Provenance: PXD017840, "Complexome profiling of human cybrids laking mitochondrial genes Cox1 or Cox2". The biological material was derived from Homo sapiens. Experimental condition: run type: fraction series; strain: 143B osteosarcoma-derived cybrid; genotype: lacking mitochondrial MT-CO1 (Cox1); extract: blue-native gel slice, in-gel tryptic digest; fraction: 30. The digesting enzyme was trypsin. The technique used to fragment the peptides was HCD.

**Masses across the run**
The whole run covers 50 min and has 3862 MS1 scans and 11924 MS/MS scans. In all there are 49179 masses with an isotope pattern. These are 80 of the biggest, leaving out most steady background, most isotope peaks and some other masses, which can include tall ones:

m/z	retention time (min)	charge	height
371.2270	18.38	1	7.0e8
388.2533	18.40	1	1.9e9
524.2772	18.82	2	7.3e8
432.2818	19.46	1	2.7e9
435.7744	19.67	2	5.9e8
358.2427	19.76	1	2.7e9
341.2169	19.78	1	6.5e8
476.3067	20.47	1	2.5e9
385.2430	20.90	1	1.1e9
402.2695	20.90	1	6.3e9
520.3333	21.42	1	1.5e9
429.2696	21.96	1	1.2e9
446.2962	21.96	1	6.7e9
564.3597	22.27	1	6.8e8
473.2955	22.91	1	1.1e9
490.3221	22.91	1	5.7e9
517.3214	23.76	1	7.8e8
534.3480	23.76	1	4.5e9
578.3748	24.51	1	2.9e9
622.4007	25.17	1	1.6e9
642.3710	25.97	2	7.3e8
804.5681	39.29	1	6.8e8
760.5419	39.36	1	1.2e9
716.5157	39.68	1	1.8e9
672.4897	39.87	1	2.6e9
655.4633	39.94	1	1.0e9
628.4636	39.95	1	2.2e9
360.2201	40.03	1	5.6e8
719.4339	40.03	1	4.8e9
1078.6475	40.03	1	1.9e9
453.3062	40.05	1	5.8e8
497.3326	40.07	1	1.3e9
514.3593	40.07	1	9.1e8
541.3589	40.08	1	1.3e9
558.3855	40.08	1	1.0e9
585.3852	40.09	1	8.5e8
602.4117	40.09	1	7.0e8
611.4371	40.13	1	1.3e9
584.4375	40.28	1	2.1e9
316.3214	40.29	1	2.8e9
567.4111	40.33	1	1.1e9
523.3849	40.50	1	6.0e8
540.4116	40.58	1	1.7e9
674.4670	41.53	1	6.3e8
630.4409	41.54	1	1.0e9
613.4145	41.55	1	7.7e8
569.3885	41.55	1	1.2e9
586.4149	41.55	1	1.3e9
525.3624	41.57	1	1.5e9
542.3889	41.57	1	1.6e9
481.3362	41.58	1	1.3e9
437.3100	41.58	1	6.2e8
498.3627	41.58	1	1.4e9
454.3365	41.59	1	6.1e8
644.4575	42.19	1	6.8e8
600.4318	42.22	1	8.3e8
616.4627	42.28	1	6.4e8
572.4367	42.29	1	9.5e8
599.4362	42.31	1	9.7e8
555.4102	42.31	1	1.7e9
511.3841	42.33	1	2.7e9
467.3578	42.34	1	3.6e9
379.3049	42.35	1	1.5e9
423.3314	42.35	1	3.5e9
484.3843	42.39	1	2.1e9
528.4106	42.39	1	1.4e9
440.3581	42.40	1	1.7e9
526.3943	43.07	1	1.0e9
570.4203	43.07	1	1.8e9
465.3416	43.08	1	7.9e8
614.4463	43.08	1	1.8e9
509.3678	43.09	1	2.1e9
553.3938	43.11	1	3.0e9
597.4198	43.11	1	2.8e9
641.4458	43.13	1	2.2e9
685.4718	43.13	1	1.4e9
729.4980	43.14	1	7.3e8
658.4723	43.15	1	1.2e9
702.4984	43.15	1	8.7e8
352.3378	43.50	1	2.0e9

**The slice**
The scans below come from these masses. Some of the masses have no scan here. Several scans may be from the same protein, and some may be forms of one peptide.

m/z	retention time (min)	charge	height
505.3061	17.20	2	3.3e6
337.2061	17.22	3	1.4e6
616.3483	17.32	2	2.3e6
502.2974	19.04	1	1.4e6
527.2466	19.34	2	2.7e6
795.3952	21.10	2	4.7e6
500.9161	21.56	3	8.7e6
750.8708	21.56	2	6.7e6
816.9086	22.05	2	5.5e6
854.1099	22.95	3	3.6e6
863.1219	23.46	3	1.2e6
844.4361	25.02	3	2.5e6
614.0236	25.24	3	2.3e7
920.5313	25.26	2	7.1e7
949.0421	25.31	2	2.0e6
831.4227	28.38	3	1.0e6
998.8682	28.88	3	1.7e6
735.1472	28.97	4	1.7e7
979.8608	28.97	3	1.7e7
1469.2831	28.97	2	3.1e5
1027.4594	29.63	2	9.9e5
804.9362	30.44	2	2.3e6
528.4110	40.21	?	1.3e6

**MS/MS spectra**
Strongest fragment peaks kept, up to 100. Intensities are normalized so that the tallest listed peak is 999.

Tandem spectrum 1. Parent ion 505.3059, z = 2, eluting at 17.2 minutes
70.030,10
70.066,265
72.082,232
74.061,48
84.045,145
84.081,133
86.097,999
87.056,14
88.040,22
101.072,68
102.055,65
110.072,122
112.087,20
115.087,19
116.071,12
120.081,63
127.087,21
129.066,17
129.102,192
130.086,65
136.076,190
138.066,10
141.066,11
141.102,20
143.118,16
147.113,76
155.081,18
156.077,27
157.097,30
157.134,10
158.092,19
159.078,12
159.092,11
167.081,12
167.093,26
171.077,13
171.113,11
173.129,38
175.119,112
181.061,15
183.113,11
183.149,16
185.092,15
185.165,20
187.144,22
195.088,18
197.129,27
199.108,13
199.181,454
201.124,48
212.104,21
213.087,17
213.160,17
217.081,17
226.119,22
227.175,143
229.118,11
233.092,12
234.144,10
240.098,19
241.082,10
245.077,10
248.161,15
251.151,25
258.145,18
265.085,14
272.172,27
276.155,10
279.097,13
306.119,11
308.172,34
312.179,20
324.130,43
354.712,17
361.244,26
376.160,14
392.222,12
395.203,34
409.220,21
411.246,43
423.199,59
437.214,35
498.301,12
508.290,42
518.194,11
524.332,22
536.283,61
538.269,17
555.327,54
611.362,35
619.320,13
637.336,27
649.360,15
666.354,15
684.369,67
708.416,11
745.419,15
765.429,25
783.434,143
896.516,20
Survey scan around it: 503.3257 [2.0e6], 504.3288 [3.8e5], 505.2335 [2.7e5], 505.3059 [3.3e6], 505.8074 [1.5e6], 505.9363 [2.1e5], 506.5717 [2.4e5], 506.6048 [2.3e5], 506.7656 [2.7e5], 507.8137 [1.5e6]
Peptide: LIVEGHLTK
Est. probability: 0.99
Protein: Sarcolemmal membrane-associated protein (SLMAP, Q14BN4)
Identified fragments: {"immonium V": 72.082, "immonium T": 74.061, "immonium E-18": 84.045, "immonium K-17": 84.081, "immonium L/I": 86.097, "immonium E": 102.055, "immonium H": 110.072, "y1-18": 129.102, "y1-17": 130.086, "y1": 147.113, "int. GH-28": 167.093, "int. IV-28": 185.165, "int. GH": 195.088, "a2": 199.181, "int. VE-28": 201.124, "int. IV": 213.160, "b2": 227.175, "int. VE": 229.118, "y2": 248.161, "int. HL": 251.151, "int. EGH-18": 306.119, "int. GHL": 308.172, "int. EGH": 324.130, "y3": 361.244, "y7^2": 392.222, "int. GHLT": 409.220, "int. VEGH": 423.199, "int. EGHL": 437.214, "y4": 498.301, "y5": 555.327, "b6": 649.360, "y6-18": 666.354, "y6": 684.369, "y7-18": 765.429, "y7": 783.434, "y8": 896.516}
Likely co-fragmented peptide: QEYDESGPSIVHR/3 at m/z 506.24, with y1 175.119, y2 312.179, y3 411.246, y4 524.332, y5 611.362, y6 708.416

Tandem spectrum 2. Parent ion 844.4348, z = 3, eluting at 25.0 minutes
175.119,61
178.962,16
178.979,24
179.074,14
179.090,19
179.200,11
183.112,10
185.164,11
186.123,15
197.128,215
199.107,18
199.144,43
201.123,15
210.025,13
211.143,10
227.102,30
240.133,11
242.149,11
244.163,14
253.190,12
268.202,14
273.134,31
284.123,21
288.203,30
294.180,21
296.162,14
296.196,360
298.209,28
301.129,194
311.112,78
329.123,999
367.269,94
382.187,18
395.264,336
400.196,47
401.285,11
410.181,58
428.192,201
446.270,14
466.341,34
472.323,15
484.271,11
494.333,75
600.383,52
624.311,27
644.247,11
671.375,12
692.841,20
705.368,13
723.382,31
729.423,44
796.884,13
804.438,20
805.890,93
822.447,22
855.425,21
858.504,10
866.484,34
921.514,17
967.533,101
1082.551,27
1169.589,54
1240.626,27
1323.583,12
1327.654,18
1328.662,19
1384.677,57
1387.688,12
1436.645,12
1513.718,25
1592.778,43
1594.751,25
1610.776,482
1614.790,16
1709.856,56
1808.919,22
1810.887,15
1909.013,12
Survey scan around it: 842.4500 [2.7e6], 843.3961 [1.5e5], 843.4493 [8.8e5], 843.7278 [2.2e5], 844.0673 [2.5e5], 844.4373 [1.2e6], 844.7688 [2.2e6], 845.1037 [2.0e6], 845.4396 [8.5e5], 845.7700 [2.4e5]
Peptide: (fo)-YHVPVVVVPEGSASDTHEQAILR
Est. probability: 0.85
Not ruled out: something else [0.15]
Protein: Dolichyl-diphosphooligosaccharide--protein glycosyltransferase subunit 2 (RPN2, P04844)
Identified fragments: {"y1": 175.119, "int. VP": 197.128, "int. PE-28": 199.107, "int. VV": 199.144, "int. PE": 227.102, "int. PEG": 284.123, "y2": 288.203, "int. VPV": 296.196, "int. VVV": 298.209, "a2": 301.129, "b2-18": 311.112, "b2": 329.123, "int. VPVV": 395.264, "a3": 400.196, "y3": 401.285, "b3-18": 410.181, "b3": 428.192, "y4": 472.323, "y8^2": 484.271, "int. PVVVV": 494.333, "y5": 600.383, "b5": 624.311, "y13^2": 692.841, "b6-18": 705.368, "b6": 723.382, "y6": 729.423, "y15-18^2": 796.884, "b7-18": 804.438, "y15^2": 805.890, "b7": 822.447, "y16^2": 855.425, "y7": 866.484, "b8": 921.514, "y8": 967.533, "y9": 1082.551, "y10": 1169.589, "y11": 1240.626, "y12": 1327.654, "y12 M+1": 1328.662, "y13": 1384.677, "y14": 1513.718, "y15-18": 1592.778, "y15": 1610.776, "y16": 1709.856, "y17": 1808.919}

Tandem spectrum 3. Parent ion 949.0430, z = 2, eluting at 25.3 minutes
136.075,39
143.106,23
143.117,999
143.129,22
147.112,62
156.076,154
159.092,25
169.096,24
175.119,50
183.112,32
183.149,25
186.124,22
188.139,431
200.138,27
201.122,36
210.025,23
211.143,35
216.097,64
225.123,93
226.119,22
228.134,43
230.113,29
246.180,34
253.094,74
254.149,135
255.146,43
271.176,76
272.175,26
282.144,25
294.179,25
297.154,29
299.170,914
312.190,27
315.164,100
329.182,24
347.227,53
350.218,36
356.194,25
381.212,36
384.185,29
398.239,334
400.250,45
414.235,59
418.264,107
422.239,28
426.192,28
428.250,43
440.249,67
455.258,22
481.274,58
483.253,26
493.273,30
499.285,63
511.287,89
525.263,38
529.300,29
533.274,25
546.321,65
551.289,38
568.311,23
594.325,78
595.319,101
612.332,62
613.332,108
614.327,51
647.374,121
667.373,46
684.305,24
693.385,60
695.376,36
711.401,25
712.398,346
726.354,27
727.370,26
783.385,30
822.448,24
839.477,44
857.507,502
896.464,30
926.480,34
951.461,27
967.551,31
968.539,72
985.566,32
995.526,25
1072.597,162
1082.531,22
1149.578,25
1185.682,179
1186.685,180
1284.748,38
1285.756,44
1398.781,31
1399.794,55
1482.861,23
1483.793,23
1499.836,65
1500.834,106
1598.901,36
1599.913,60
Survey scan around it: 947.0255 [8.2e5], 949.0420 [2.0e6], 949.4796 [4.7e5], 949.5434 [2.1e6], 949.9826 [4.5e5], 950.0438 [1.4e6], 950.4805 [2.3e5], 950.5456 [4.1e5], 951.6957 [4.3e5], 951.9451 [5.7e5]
Peptide: (cam)-LQVTNVLSQPLTQATVK
Est. probability: 0.75
Not ruled out: something else [0.25]
Protein: Dolichyl-diphosphooligosaccharide--protein glycosyltransferase subunit 2 (RPN2, P04844), if the peptide is right
Identified fragments: {"a1": 143.117, "y1": 147.112, "int. VT-18": 183.112, "int. PL-28": 183.149, "int. QV-28": 200.138, "int. VT": 201.122, "int. PL": 211.143, "int. TN": 216.097, "int. QP": 226.119, "int. QV": 228.134, "int. TQ": 230.113, "y2": 246.180, "a2": 271.176, "b2-17": 282.144, "int. PLT-18": 294.179, "int. VTN-18": 297.154, "b2": 299.170, "int. PLT": 312.190, "int. VTN": 315.164, "int. QVT": 329.182, "y3": 347.227, "b3-17": 381.212, "b3": 398.239, "y4-18": 400.250, "int. VTNV": 414.235, "y4": 418.264, "int. TNVL": 428.250, "int. QPLT": 440.249, "b4-18": 481.274, "b4": 499.285, "int. PLTQA": 511.287, "y5-17": 529.300, "y5": 546.321, "b5-18": 595.319, "int. PLTQAT": 612.332, "b5": 613.332, "y6": 647.374, "b6-17": 695.376, "b6": 712.398, "y8": 857.507, "y9-18": 967.551, "y9-17": 968.539, "y9": 985.566, "y10": 1072.597, "y11": 1185.682, "y11 M+1": 1186.685, "y12": 1284.748, "y12 M+1": 1285.756, "y13": 1398.781, "y14": 1499.836, "y14 M+1": 1500.834, "y15": 1598.901, "y15 M+1": 1599.913}

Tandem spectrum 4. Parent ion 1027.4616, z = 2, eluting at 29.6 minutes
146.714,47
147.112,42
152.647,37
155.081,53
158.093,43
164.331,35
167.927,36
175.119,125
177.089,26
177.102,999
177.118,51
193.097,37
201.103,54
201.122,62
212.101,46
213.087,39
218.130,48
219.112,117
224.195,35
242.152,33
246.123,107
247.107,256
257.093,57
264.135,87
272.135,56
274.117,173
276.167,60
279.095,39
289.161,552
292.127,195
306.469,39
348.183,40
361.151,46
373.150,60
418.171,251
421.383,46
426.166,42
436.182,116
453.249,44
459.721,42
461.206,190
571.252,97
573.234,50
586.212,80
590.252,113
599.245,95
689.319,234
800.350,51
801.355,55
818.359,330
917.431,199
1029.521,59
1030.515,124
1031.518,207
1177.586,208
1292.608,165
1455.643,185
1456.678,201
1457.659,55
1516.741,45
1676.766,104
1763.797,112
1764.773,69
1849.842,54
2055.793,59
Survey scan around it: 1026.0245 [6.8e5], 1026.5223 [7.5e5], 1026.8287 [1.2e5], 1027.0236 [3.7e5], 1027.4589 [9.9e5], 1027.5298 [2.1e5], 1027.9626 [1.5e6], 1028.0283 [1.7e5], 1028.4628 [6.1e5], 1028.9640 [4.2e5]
Peptide: (cam)-FSSGYYDFLVEVEGDNR
Est. probability: 0.75
Not ruled out: something else [0.25]
Protein: Dolichyl-diphosphooligosaccharide--protein glycosyltransferase subunit 2 (RPN2, P04844), if the peptide is right
Identified fragments: {"y1-17": 158.093, "y1": 175.119, "a1": 177.102, "a2": 264.135, "y2-17": 272.135, "b2-18": 274.117, "int. YD": 279.095, "y2": 289.161, "b2": 292.127, "b3-18": 361.151, "b4-18": 418.171, "int. YDF": 426.166, "b4": 436.182, "y4": 461.206, "a5": 571.252, "y5": 590.252, "b5": 599.245, "y6": 689.319, "y7-18": 800.350, "y13-17^2": 801.355, "y7": 818.359, "y8": 917.431, "y9": 1030.515, "y10": 1177.586, "y11": 1292.608}

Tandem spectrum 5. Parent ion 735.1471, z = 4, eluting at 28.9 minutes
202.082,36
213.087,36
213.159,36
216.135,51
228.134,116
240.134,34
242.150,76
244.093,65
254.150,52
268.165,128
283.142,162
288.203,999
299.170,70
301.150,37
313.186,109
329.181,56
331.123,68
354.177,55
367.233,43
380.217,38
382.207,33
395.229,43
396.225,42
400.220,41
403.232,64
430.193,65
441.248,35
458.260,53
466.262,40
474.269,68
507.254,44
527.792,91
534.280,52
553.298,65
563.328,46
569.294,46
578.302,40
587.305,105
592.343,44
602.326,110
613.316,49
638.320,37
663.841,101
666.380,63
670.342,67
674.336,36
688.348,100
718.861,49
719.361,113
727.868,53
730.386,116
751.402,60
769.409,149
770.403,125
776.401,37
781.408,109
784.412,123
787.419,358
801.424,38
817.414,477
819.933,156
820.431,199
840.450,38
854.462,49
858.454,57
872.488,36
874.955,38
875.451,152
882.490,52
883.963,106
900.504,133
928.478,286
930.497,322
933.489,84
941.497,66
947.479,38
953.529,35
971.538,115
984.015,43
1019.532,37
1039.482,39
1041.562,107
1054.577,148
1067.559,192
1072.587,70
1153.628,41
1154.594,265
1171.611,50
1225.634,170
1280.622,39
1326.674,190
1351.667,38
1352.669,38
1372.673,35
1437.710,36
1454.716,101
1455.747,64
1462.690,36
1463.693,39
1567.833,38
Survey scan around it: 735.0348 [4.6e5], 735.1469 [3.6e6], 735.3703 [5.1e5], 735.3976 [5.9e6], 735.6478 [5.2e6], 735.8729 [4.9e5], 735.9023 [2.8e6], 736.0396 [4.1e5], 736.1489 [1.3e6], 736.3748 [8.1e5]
Peptide: LSKEETVLATVQALQTASHLSQQADLR
Est. probability: 0.99
Protein: Dolichyl-diphosphooligosaccharide--protein glycosyltransferase subunit 2 (RPN2, P04844)
Identified fragments: {"int. VL": 213.159, "int. SK": 216.135, "int. VQ": 228.134, "int. LQ": 242.150, "int. QTA-18": 283.142, "y2": 288.203, "int. VQA": 299.170, "int. QTA": 301.150, "int. QAL": 313.186, "int. TVQ": 329.181, "int. ATVQ": 400.220, "y3": 403.232, "int. QALQ": 441.248, "b4": 458.260, "y4": 474.269, "b10-18^2": 527.792, "y9^2": 534.280, "b5-18": 569.294, "b5": 587.305, "y5": 602.326, "y11^2": 613.316, "y12^2": 663.841, "b6-18": 670.342, "b6": 688.348, "y13-18^2": 718.861, "y13-17^2": 719.361, "y13^2": 727.868, "y6": 730.386, "b7-18": 769.409, "b7-17": 770.403, "y14^2": 784.412, "b7": 787.419, "y7": 817.414, "y15^2": 819.933, "y15^2 M+1": 820.431, "y16-18^2": 874.955, "y16-17^2": 875.451, "b8-18": 882.490, "y16^2": 883.963, "b8": 900.504, "y8": 930.497, "y17^2": 933.489, "b9-18": 953.529, "b9": 971.538, "y18^2": 984.015, "y19^2": 1019.532, "b10-18": 1054.577, "y9": 1067.559, "b10": 1072.587, "b11-18": 1153.628, "y10": 1154.594, "y11": 1225.634, "y12": 1326.674, "y13-17": 1437.710, "y13": 1454.716, "y14": 1567.833}

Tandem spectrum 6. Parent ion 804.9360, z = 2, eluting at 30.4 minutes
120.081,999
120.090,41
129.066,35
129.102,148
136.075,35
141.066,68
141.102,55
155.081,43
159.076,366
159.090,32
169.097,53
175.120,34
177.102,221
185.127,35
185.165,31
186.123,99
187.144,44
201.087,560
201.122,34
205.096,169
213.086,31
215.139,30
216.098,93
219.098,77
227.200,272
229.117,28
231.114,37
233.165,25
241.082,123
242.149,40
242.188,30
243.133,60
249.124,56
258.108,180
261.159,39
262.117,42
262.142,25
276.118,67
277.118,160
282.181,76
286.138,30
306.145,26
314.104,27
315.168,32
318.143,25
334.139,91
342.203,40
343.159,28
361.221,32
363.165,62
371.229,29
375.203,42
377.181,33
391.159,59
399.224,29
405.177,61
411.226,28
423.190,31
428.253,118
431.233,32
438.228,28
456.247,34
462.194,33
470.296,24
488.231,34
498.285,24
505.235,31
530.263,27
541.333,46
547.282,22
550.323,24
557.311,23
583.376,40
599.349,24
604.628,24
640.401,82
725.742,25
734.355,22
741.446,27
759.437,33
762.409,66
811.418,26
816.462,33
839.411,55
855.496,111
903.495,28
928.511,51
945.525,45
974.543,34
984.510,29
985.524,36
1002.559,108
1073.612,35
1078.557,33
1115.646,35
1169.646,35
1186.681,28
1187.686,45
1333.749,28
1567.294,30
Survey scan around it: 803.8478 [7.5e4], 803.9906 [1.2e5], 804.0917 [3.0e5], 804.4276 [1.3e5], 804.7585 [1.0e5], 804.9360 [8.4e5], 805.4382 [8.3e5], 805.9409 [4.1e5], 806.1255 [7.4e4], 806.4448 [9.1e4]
Peptide: (cam)-LKEIVTNFLAGFEA
Est. probability: 0.55
Not ruled out: LKE(cam)IVTNFLAGFEA [0.10]; something else [0.35]
Protein: ATP synthase F(1) complex subunit alpha, mitochondrial (ATP5F1A, P25705), if the peptide is right
Identified fragments (best match): {"immonium F": 120.081, "y2-18": 201.087, "y2": 219.098, "int. LAG": 242.149, "b2-17": 282.181, "int. VTN": 315.168, "int. GFE": 334.139, "int. EIV": 342.203, "int. TNF": 363.165, "int. KEI": 371.229, "int. NFL": 375.203, "y4-18": 405.177, "b3-17": 411.226, "y4": 423.190, "b3": 428.253, "int. KEIV": 470.296, "b4": 541.333, "b5": 640.401, "b6": 741.446, "b7": 855.496, "b8": 1002.559, "b9": 1115.646, "b10-17": 1169.646, "b10": 1186.681}

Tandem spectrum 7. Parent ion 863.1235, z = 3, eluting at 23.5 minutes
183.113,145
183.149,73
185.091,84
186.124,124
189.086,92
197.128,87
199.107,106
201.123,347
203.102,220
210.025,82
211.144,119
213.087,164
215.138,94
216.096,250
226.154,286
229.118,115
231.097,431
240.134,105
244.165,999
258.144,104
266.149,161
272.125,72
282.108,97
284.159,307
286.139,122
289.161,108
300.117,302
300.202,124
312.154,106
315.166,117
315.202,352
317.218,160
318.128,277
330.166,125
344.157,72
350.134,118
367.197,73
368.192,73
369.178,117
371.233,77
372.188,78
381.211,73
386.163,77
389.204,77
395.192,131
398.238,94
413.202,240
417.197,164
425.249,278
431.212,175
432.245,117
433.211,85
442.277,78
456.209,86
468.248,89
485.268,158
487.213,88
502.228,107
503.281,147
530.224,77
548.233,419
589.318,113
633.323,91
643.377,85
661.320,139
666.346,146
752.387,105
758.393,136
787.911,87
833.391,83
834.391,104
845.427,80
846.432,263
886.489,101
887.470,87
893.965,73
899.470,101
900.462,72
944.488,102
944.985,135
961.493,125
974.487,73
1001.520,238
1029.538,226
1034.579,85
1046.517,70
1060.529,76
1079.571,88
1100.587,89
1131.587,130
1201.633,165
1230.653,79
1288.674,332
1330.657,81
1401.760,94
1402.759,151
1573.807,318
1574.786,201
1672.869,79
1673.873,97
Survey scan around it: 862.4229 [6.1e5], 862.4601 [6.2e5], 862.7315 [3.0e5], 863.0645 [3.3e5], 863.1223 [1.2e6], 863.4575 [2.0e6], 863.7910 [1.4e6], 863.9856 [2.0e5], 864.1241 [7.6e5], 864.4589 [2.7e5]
Peptide: ISTEVGITNVD(cam)LSTVDKDQSIAPK
Est. probability: 0.90
Protein: Dolichyl-diphosphooligosaccharide--protein glycosyltransferase subunit 2 (RPN2, P04844)
Identified fragments: {"b2-18": 183.113, "b2": 201.123, "y2-18": 226.154, "y2": 244.165, "b3-18": 284.159, "int. EVG": 286.139, "int. STE-18": 300.117, "int. TEV-18": 312.154, "int. TNV": 315.166, "y3": 315.202, "int. STE": 318.128, "int. TEV": 330.166, "int. KDQ": 372.188, "int. NVD(cam)": 386.163, "b4-18": 413.202, "int. STEV": 417.197, "b4": 431.212, "int. TNVD(cam)": 487.213, "y6": 643.377, "y7": 758.393, "y8": 886.489, "y16^2": 893.965, "y17^2": 944.488, "y17^2 M+1": 944.985, "y9": 1001.520, "y19^2": 1029.538, "y10": 1100.587, "y11": 1201.633, "y12": 1288.674, "y13": 1401.760, "y13 M+1": 1402.759, "y14": 1573.807, "y15": 1672.869, "y15 M+1": 1673.873}

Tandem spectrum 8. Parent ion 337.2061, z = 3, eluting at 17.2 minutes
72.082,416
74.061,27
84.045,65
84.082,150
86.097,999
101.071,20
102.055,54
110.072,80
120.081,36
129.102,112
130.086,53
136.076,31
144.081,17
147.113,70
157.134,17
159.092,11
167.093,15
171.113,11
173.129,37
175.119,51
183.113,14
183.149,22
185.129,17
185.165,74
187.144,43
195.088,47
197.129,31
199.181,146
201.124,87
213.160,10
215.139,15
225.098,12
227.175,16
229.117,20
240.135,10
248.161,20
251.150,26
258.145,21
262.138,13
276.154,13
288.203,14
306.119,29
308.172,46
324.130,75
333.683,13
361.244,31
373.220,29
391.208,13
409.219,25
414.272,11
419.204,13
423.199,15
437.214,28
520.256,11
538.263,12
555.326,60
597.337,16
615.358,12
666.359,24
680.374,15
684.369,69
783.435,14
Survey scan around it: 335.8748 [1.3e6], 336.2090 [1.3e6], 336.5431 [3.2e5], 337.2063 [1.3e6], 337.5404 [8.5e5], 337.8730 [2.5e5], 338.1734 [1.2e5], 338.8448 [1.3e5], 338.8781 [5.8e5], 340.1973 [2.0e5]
The same neutral mass as scan 1, at another charge and at about the same time. Shared peaks include that scan's b2, y1, y2, y3, y5, y6 and y7.
Peptide: LIVEGHLTK
Est. probability: 0.99
Protein: Sarcolemmal membrane-associated protein (SLMAP, Q14BN4)
Identified fragments: {"immonium V": 72.082, "y1^2": 74.061, "immonium E-18": 84.045, "immonium K-17": 84.082, "immonium L/I": 86.097, "immonium E": 102.055, "immonium H": 110.072, "y1-18": 129.102, "y1-17": 130.086, "y1": 147.113, "int. GH-28": 167.093, "int. IV-28": 185.165, "int. LT-28": 187.144, "int. GH": 195.088, "int. LT-18": 197.129, "a2": 199.181, "int. VE-28": 201.124, "int. IV": 213.160, "int. LT": 215.139, "b2": 227.175, "int. VE": 229.117, "y2": 248.161, "int. HL": 251.150, "int. EGH-18": 306.119, "int. GHL": 308.172, "int. EGH": 324.130, "y6-18^2": 333.683, "y3": 361.244, "int. GHLT": 409.219, "int. VEGH": 423.199, "int. EGHL": 437.214, "y5": 555.326, "y6-18": 666.359, "y6": 684.369, "y7": 783.435}

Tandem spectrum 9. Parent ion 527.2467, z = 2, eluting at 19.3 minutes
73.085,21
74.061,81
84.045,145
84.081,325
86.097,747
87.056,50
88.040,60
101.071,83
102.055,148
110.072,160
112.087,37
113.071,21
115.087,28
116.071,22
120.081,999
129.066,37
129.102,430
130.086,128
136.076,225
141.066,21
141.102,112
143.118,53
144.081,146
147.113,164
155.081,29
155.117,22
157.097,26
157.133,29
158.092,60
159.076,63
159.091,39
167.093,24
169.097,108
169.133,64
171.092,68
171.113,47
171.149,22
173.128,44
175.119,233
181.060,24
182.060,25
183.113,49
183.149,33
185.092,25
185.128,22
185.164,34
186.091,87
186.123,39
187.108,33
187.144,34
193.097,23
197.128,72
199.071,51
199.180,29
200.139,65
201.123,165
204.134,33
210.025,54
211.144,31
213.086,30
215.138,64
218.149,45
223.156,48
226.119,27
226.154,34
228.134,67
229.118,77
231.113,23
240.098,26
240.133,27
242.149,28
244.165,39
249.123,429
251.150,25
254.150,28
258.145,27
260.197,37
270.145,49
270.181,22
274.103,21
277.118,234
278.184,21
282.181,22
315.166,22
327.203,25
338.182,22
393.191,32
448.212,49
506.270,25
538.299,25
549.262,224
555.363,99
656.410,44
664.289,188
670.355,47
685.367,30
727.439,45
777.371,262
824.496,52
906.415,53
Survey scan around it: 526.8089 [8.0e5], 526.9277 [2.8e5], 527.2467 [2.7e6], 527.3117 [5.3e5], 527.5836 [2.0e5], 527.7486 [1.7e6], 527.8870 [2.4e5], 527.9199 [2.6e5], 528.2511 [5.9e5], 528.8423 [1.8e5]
Peptide: FELDTSE(cam)R
Est. probability: 0.75
Not ruled out: something else [0.25]
Protein: Dolichyl-diphosphooligosaccharide--protein glycosyltransferase subunit 2 (RPN2, P04844), if the peptide is right
Identified fragments: {"immonium T": 74.061, "immonium E-18": 84.045, "immonium L/I": 86.097, "immonium D": 88.040, "immonium E": 102.055, "immonium R-17": 112.087, "immonium F": 120.081, "y1-17": 158.092, "y1": 175.119, "a2": 249.123, "b2": 277.118, "y3": 448.212, "y4": 549.262, "y5": 664.289, "y6": 777.371, "y7": 906.415}

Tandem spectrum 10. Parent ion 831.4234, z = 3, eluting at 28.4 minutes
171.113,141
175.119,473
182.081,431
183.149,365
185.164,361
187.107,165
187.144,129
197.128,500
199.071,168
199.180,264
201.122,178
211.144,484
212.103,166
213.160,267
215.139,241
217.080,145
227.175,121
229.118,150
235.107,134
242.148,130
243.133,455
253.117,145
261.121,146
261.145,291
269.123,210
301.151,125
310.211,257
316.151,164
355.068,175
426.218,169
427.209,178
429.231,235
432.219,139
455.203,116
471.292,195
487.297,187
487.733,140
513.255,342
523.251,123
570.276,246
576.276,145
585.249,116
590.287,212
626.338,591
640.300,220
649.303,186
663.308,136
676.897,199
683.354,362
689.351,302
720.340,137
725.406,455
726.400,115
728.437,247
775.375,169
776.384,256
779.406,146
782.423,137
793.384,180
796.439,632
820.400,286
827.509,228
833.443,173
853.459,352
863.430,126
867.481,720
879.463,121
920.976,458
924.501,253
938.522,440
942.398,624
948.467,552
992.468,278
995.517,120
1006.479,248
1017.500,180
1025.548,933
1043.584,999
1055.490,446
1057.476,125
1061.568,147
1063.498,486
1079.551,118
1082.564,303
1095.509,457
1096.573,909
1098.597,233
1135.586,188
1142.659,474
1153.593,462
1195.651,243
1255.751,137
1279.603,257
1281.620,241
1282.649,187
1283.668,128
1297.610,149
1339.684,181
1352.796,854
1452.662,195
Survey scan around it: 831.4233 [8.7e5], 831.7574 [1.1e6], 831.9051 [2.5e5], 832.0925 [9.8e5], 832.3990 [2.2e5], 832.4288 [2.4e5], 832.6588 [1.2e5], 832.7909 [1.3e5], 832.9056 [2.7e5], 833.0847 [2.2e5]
Peptide: (cam)-KNFESLSEAFSVASAAAVLSHNR
Est. probability: 0.30
Not ruled out: K(cam)NFESLSEAFSVASAAAVLSHNR [0.25]; KNFE(cam)SLSEAFSVASAAAVLSHNR [0.15]; something else [0.30]
Protein: Dolichyl-diphosphooligosaccharide--protein glycosyltransferase subunit 2 (RPN2, P04844), if the peptide is right
Identified fragments (best match): {"y1": 175.119, "int. AAV": 242.148, "int. ASAA": 301.151, "y3": 426.218, "b3-18": 429.231, "b7^2": 432.219, "b8-18^2": 487.733, "y4": 513.255, "b9-18^2": 523.251, "b4": 576.276, "y5": 626.338, "b11-18^2": 640.300, "b11^2": 649.303, "b5": 663.308, "y6": 725.406, "b6": 776.384, "y7-17": 779.406, "y7": 796.439, "b7": 863.430, "y8": 867.481, "y9": 938.522, "b8": 992.468, "y10": 1025.548, "b9": 1063.498, "y11-17": 1079.551, "y11": 1096.573, "y12": 1195.651, "b11-18": 1279.603, "b11": 1297.610}

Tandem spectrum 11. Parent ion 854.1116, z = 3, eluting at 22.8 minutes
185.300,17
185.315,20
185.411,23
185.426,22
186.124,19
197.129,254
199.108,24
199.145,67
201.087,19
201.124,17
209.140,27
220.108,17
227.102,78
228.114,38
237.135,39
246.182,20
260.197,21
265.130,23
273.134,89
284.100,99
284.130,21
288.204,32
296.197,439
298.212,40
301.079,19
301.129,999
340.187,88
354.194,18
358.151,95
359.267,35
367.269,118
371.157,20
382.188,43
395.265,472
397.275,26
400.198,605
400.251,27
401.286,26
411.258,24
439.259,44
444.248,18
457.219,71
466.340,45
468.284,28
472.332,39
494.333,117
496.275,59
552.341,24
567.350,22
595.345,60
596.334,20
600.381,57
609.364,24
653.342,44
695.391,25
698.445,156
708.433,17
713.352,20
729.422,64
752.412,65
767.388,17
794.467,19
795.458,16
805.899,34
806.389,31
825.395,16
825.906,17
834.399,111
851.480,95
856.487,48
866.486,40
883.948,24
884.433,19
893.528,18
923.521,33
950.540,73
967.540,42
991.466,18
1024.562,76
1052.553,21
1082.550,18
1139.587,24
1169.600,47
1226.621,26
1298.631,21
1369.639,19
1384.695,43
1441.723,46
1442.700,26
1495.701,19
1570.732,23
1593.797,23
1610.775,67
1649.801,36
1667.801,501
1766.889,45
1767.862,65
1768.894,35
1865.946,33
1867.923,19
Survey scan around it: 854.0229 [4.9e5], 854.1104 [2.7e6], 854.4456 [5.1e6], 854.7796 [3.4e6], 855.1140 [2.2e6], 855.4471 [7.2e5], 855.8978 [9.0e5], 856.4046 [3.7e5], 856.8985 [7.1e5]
Relative to scan 2, the neutral mass is about 29.03 Da heavier. Recurring here: scan 2's y2, y3, y4, y5, y6, y7 and y8.
Peptide: YHVPVVVVPEGSASD(cam)THEQAILR
Est. probability: 0.60
Not ruled out: YHVPVVVVPE(cam)GSASDTHEQAILR [0.05]; YHVPVVVVPEGSASDTH(cam)EQAILR [0.05]; something else [0.30]
Protein: Dolichyl-diphosphooligosaccharide--protein glycosyltransferase subunit 2 (RPN2, P04844), if the peptide is right
Identified fragments (best match): {"int. VP": 197.129, "int. PE-28": 199.108, "int. VV": 199.145, "int. HV-28": 209.140, "int. PE": 227.102, "int. HV": 237.135, "a2": 273.134, "y2": 288.204, "int. VPV": 296.197, "int. VVV": 298.212, "b2": 301.129, "int. PEGS": 371.157, "b3-18": 382.188, "int. VPVV": 395.265, "b3": 400.198, "y3": 401.286, "y4": 472.332, "int. PVVVV": 494.333, "y5": 600.381, "b6": 695.391, "y6": 729.422, "b7": 794.467, "y15-18^2": 825.395, "y15^2": 834.399, "y7": 866.486, "y16^2": 883.948, "b8": 893.528, "y8": 967.540, "y9": 1139.587, "y10": 1226.621, "y12": 1384.695, "y13": 1441.723, "y14": 1570.732, "b15": 1593.797, "y15-18": 1649.801, "y15": 1667.801, "y16": 1766.889, "y17": 1865.946}

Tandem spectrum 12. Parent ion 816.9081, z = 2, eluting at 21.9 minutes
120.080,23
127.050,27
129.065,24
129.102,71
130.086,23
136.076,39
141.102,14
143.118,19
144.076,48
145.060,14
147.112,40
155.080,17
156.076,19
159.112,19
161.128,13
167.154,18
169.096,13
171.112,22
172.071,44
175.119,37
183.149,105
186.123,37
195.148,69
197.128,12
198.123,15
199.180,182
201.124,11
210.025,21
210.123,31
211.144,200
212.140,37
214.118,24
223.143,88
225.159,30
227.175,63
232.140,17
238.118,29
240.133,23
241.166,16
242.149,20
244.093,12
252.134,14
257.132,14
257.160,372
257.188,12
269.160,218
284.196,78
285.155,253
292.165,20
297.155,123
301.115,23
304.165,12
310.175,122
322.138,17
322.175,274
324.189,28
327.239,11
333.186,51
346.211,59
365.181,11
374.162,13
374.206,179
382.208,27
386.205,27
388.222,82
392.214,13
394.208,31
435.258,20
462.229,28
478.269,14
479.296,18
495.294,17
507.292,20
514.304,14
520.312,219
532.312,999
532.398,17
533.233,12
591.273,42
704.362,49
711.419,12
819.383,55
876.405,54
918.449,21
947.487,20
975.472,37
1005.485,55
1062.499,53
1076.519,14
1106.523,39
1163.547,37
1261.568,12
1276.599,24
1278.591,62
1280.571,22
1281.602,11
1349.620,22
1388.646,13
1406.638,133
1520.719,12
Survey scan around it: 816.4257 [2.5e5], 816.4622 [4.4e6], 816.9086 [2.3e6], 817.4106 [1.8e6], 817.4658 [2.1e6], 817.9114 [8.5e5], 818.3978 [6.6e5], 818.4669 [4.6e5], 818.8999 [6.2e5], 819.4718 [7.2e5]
Peptide: ILGAD(cam)TSVDLEETGR
Est. probability: 0.40
Not ruled out: ILGADTSVD(cam)LEETGR [0.30]; something else [0.30]
Protein: ATP synthase F(1) complex subunit alpha, mitochondrial (ATP5F1A, P25705), if the peptide is right
Identified fragments (best match): {"y1": 175.119, "a2": 199.180, "b2": 227.175, "y2": 232.140, "b3": 284.196, "y3": 333.186, "y4": 462.229, "y5": 591.273, "y6": 704.362, "y7": 819.383, "y8": 918.449, "y9": 1005.485, "y10": 1106.523, "y11": 1278.591, "y12": 1349.620, "y13": 1406.638}

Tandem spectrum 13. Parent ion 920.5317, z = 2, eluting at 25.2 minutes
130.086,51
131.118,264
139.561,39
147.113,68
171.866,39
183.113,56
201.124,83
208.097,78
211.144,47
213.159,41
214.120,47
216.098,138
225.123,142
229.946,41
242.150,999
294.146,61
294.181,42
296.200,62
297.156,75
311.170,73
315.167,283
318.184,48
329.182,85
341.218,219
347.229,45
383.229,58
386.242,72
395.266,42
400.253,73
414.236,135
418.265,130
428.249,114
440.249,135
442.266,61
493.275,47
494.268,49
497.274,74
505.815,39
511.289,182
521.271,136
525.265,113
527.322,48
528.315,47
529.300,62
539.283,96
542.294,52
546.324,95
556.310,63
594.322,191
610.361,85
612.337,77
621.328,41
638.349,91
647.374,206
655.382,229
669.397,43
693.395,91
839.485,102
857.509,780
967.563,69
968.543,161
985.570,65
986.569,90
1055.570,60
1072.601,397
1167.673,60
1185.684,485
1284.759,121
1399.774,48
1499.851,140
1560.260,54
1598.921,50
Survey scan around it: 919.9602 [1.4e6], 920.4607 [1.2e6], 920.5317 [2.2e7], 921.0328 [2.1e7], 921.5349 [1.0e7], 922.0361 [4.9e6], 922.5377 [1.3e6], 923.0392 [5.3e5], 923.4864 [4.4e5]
Peptide: LQVTNVLSQPLTQATVK
Est. probability: 0.99
Protein: Dolichyl-diphosphooligosaccharide--protein glycosyltransferase subunit 2 (RPN2, P04844)
Identified fragments: {"y1-17": 130.086, "y1": 147.113, "int. VT-18": 183.113, "int. VT": 201.124, "int. PL": 211.144, "int. VL": 213.159, "int. NV": 214.120, "int. TN": 216.098, "b2-17": 225.123, "b2": 242.150, "int. VTN-18": 297.156, "int. QVT-18": 311.170, "int. VTN": 315.167, "int. QVT": 329.182, "b3": 341.218, "y3": 347.229, "y4-18": 400.253, "int. VTNV": 414.236, "y4": 418.265, "int. TNVL": 428.249, "int. QPLT": 440.249, "b4": 442.266, "int. PLTQA": 511.289, "y5-18": 528.315, "y5-17": 529.300, "b5-17": 539.283, "y5": 546.324, "b5": 556.310, "int. PLTQAT": 612.337, "b6-17": 638.349, "y6": 647.374, "b6": 655.382, "y8": 857.509, "y9-18": 967.563, "y9-17": 968.543, "y9": 985.570, "y10-17": 1055.570, "y10": 1072.601, "y11-18": 1167.673, "y11": 1185.684, "y12": 1284.759, "y14": 1499.851, "y15": 1598.921}

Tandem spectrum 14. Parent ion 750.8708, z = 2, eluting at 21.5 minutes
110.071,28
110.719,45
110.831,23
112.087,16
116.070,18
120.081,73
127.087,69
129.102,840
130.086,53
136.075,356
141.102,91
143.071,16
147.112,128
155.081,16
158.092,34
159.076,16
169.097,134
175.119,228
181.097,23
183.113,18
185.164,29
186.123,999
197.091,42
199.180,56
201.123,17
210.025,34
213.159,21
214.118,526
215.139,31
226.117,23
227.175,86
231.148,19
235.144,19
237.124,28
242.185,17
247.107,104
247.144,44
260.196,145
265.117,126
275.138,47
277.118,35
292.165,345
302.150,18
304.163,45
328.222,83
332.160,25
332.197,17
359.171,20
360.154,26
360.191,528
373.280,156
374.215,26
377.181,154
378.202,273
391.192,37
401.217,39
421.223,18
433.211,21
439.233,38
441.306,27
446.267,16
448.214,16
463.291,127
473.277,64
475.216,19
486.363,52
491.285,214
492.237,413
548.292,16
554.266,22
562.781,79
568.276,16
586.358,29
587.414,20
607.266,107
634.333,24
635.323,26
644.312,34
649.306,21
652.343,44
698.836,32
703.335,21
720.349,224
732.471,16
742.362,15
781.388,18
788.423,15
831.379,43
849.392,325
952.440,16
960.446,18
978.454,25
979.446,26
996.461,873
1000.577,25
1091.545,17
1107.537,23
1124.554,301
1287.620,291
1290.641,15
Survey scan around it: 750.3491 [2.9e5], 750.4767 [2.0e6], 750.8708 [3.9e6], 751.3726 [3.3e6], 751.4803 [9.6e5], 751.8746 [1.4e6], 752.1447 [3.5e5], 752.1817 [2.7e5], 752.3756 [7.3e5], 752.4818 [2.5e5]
Peptide: NVYKFELDTSER
Est. probability: 0.99
Protein: Dolichyl-diphosphooligosaccharide--protein glycosyltransferase subunit 2 (RPN2, P04844)
Identified fragments: {"immonium R-17": 112.087, "immonium F": 120.081, "immonium Y": 136.075, "y1-17": 158.092, "y1": 175.119, "a2": 186.123, "b2-17": 197.091, "b2": 214.118, "int. FE": 277.118, "int. YK": 292.165, "y2": 304.163, "b3-18": 359.171, "b3-17": 360.154, "b3": 377.181, "y3": 391.192, "int. YKF": 439.233, "y4-17": 475.216, "y4": 492.237, "y9-17^2": 554.266, "y9^2": 562.781, "int. YKFE": 568.276, "y5": 607.266, "b5-18": 634.333, "b5-17": 635.323, "y10^2": 644.312, "b5": 652.343, "y6": 720.349, "p-17^2": 742.362, "b6": 781.388, "y7-18": 831.379, "y7": 849.392, "y8-18": 978.454, "y8": 996.461, "y9-17": 1107.537, "y9": 1124.554, "y10": 1287.620}

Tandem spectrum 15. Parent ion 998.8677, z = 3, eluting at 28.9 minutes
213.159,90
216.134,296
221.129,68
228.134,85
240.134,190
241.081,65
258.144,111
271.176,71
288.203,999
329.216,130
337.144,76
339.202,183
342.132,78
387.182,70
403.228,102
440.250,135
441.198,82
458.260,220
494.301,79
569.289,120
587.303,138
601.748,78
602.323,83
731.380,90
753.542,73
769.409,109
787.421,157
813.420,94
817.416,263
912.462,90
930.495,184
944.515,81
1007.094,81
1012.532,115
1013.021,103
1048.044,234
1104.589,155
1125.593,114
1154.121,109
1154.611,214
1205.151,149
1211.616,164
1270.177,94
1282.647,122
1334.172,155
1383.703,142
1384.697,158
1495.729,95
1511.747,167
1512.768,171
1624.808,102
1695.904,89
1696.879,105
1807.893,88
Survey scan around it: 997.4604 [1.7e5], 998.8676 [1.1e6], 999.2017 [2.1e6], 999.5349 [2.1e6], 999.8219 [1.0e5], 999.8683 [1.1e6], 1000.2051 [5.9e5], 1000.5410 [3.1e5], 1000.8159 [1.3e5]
Compared with scan 5, the neutral mass is about 57.02 Da heavier. Recurring here: scan 5's b4, b5, b7, y2, y3, y5, y7 and y8. Shifted by that mass, divided by the ion's charge: that scan's y10 to 1211.616, y11 to 1282.647, y12 to 1383.703, y13 to 1511.747, y16^2 to 912.462.
Peptide: LSKEETVLATVQALQTASH(cam)LSQQADLR
Est. probability: 0.75
Not ruled out: something else [0.25]
Protein: Dolichyl-diphosphooligosaccharide--protein glycosyltransferase subunit 2 (RPN2, P04844), if the peptide is right
Identified fragments: {"int. VL": 213.159, "int. SK": 216.134, "int. VQ": 228.134, "int. KE-18": 240.134, "int. KE": 258.144, "y2-17": 271.176, "y2": 288.203, "b3": 329.216, "y3": 403.228, "b4-18": 440.250, "b4": 458.260, "b5-18": 569.289, "b5": 587.303, "y5": 602.323, "b7-18": 769.409, "b7": 787.421, "y7": 817.416, "y16^2": 912.462, "y8": 930.495, "y18^2": 1012.532, "y19^2": 1048.044, "y20^2": 1104.589, "y21^2": 1154.121, "b11-17": 1154.611, "y10": 1211.616, "y11": 1282.647, "y12": 1383.703, "y12 M+1": 1384.697, "y13": 1511.747}

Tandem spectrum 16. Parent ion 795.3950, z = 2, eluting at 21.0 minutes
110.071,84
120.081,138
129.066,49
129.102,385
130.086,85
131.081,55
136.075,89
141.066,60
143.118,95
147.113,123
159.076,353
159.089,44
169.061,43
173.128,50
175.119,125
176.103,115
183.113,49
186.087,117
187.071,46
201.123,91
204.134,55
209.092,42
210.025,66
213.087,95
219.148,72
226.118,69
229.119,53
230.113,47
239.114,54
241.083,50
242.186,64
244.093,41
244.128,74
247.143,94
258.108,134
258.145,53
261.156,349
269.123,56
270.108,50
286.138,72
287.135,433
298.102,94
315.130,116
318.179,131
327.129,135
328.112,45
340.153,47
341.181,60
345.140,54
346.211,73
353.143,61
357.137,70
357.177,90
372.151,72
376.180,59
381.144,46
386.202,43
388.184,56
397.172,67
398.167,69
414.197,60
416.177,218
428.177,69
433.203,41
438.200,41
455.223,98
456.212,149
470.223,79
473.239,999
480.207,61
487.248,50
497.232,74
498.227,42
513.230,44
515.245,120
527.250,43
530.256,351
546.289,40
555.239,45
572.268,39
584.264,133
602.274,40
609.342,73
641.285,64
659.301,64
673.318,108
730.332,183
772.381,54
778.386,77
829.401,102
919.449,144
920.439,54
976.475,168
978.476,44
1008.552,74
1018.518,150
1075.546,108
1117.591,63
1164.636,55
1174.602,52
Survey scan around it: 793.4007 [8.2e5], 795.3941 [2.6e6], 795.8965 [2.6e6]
Peptide: TGQEVVFVAEPD(cam)NK
Est. probability: 0.40
Not ruled out: TGQEVVFVAE(cam)PDNK [0.30]; something else [0.30]
Protein: Dolichyl-diphosphooligosaccharide--protein glycosyltransferase subunit 2 (RPN2, P04844), if the peptide is right
Identified fragments (best match): {"immonium F": 120.081, "y1-18": 129.102, "y1-17": 130.086, "a2": 131.081, "b2-18": 141.066, "y1": 147.113, "b2": 159.076, "y2-17": 244.128, "y2": 261.156, "b3-18": 269.123, "b3-17": 270.108, "b3": 287.135, "int. GQE": 315.130, "int. FVA": 318.179, "int. VVF": 346.211, "int. QEV": 357.177, "a4": 388.184, "b4-18": 398.167, "int. GQEV": 414.197, "b4": 416.177, "y3": 433.203, "a5": 487.248, "b5-18": 497.232, "y4-17": 513.230, "b5": 515.245, "y4": 530.256, "y5-18": 641.285, "y5": 659.301, "y6": 730.332, "y7": 829.401, "y8": 976.475, "y9": 1075.546, "y10": 1174.602}

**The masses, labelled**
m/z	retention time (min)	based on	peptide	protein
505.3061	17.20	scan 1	LIVEGHLTK	SLMAP
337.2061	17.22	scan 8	LIVEGHLTK	SLMAP
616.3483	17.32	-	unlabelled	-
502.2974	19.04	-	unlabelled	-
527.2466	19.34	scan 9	FELDTSE(cam)R (uncertain)	RPN2, if the peptide is right
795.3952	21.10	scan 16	TGQEVVFVAEPD(cam)NK (only a guess)	RPN2, if the peptide is right
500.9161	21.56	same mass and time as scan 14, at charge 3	NVYKFELDTSER	RPN2
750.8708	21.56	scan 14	NVYKFELDTSER	RPN2
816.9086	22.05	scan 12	ILGAD(cam)TSVDLEETGR (only a guess)	ATP5F1A, if the peptide is right
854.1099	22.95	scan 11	YHVPVVVVPEGSASD(cam)THEQAILR (uncertain)	RPN2, if the peptide is right
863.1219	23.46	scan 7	ISTEVGITNVD(cam)LSTVDKDQSIAPK	RPN2
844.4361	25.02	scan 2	(fo)-YHVPVVVVPEGSASDTHEQAILR	RPN2
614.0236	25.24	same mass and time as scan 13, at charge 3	LQVTNVLSQPLTQATVK	RPN2
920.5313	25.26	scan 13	LQVTNVLSQPLTQATVK	RPN2
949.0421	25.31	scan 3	(cam)-LQVTNVLSQPLTQATVK (uncertain)	RPN2, if the peptide is right
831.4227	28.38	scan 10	(cam)-KNFESLSEAFSVASAAAVLSHNR (only a guess)	RPN2, if the peptide is right
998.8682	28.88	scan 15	LSKEETVLATVQALQTASH(cam)LSQQADLR (uncertain)	RPN2, if the peptide is right
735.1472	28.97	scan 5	LSKEETVLATVQALQTASHLSQQADLR	RPN2
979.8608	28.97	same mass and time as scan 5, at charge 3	LSKEETVLATVQALQTASHLSQQADLR	RPN2
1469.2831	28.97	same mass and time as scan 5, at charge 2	LSKEETVLATVQALQTASHLSQQADLR	RPN2
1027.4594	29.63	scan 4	(cam)-FSSGYYDFLVEVEGDNR (uncertain)	RPN2, if the peptide is right
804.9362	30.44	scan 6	(cam)-LKEIVTNFLAGFEA (uncertain)	ATP5F1A, if the peptide is right
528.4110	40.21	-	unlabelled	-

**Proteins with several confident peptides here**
- Scans 2, 5, 7, 13 and 14: 5 peptides of Dolichyl-diphosphooligosaccharide--protein glycosyltransferase subunit 2 (RPN2, P04844). These scans cover residues 152-178, 267-306, 369-392 and 457-468 of its 631 residues. Scans 3, 4, 9, 10, 11, 15 and 16 may belong here too.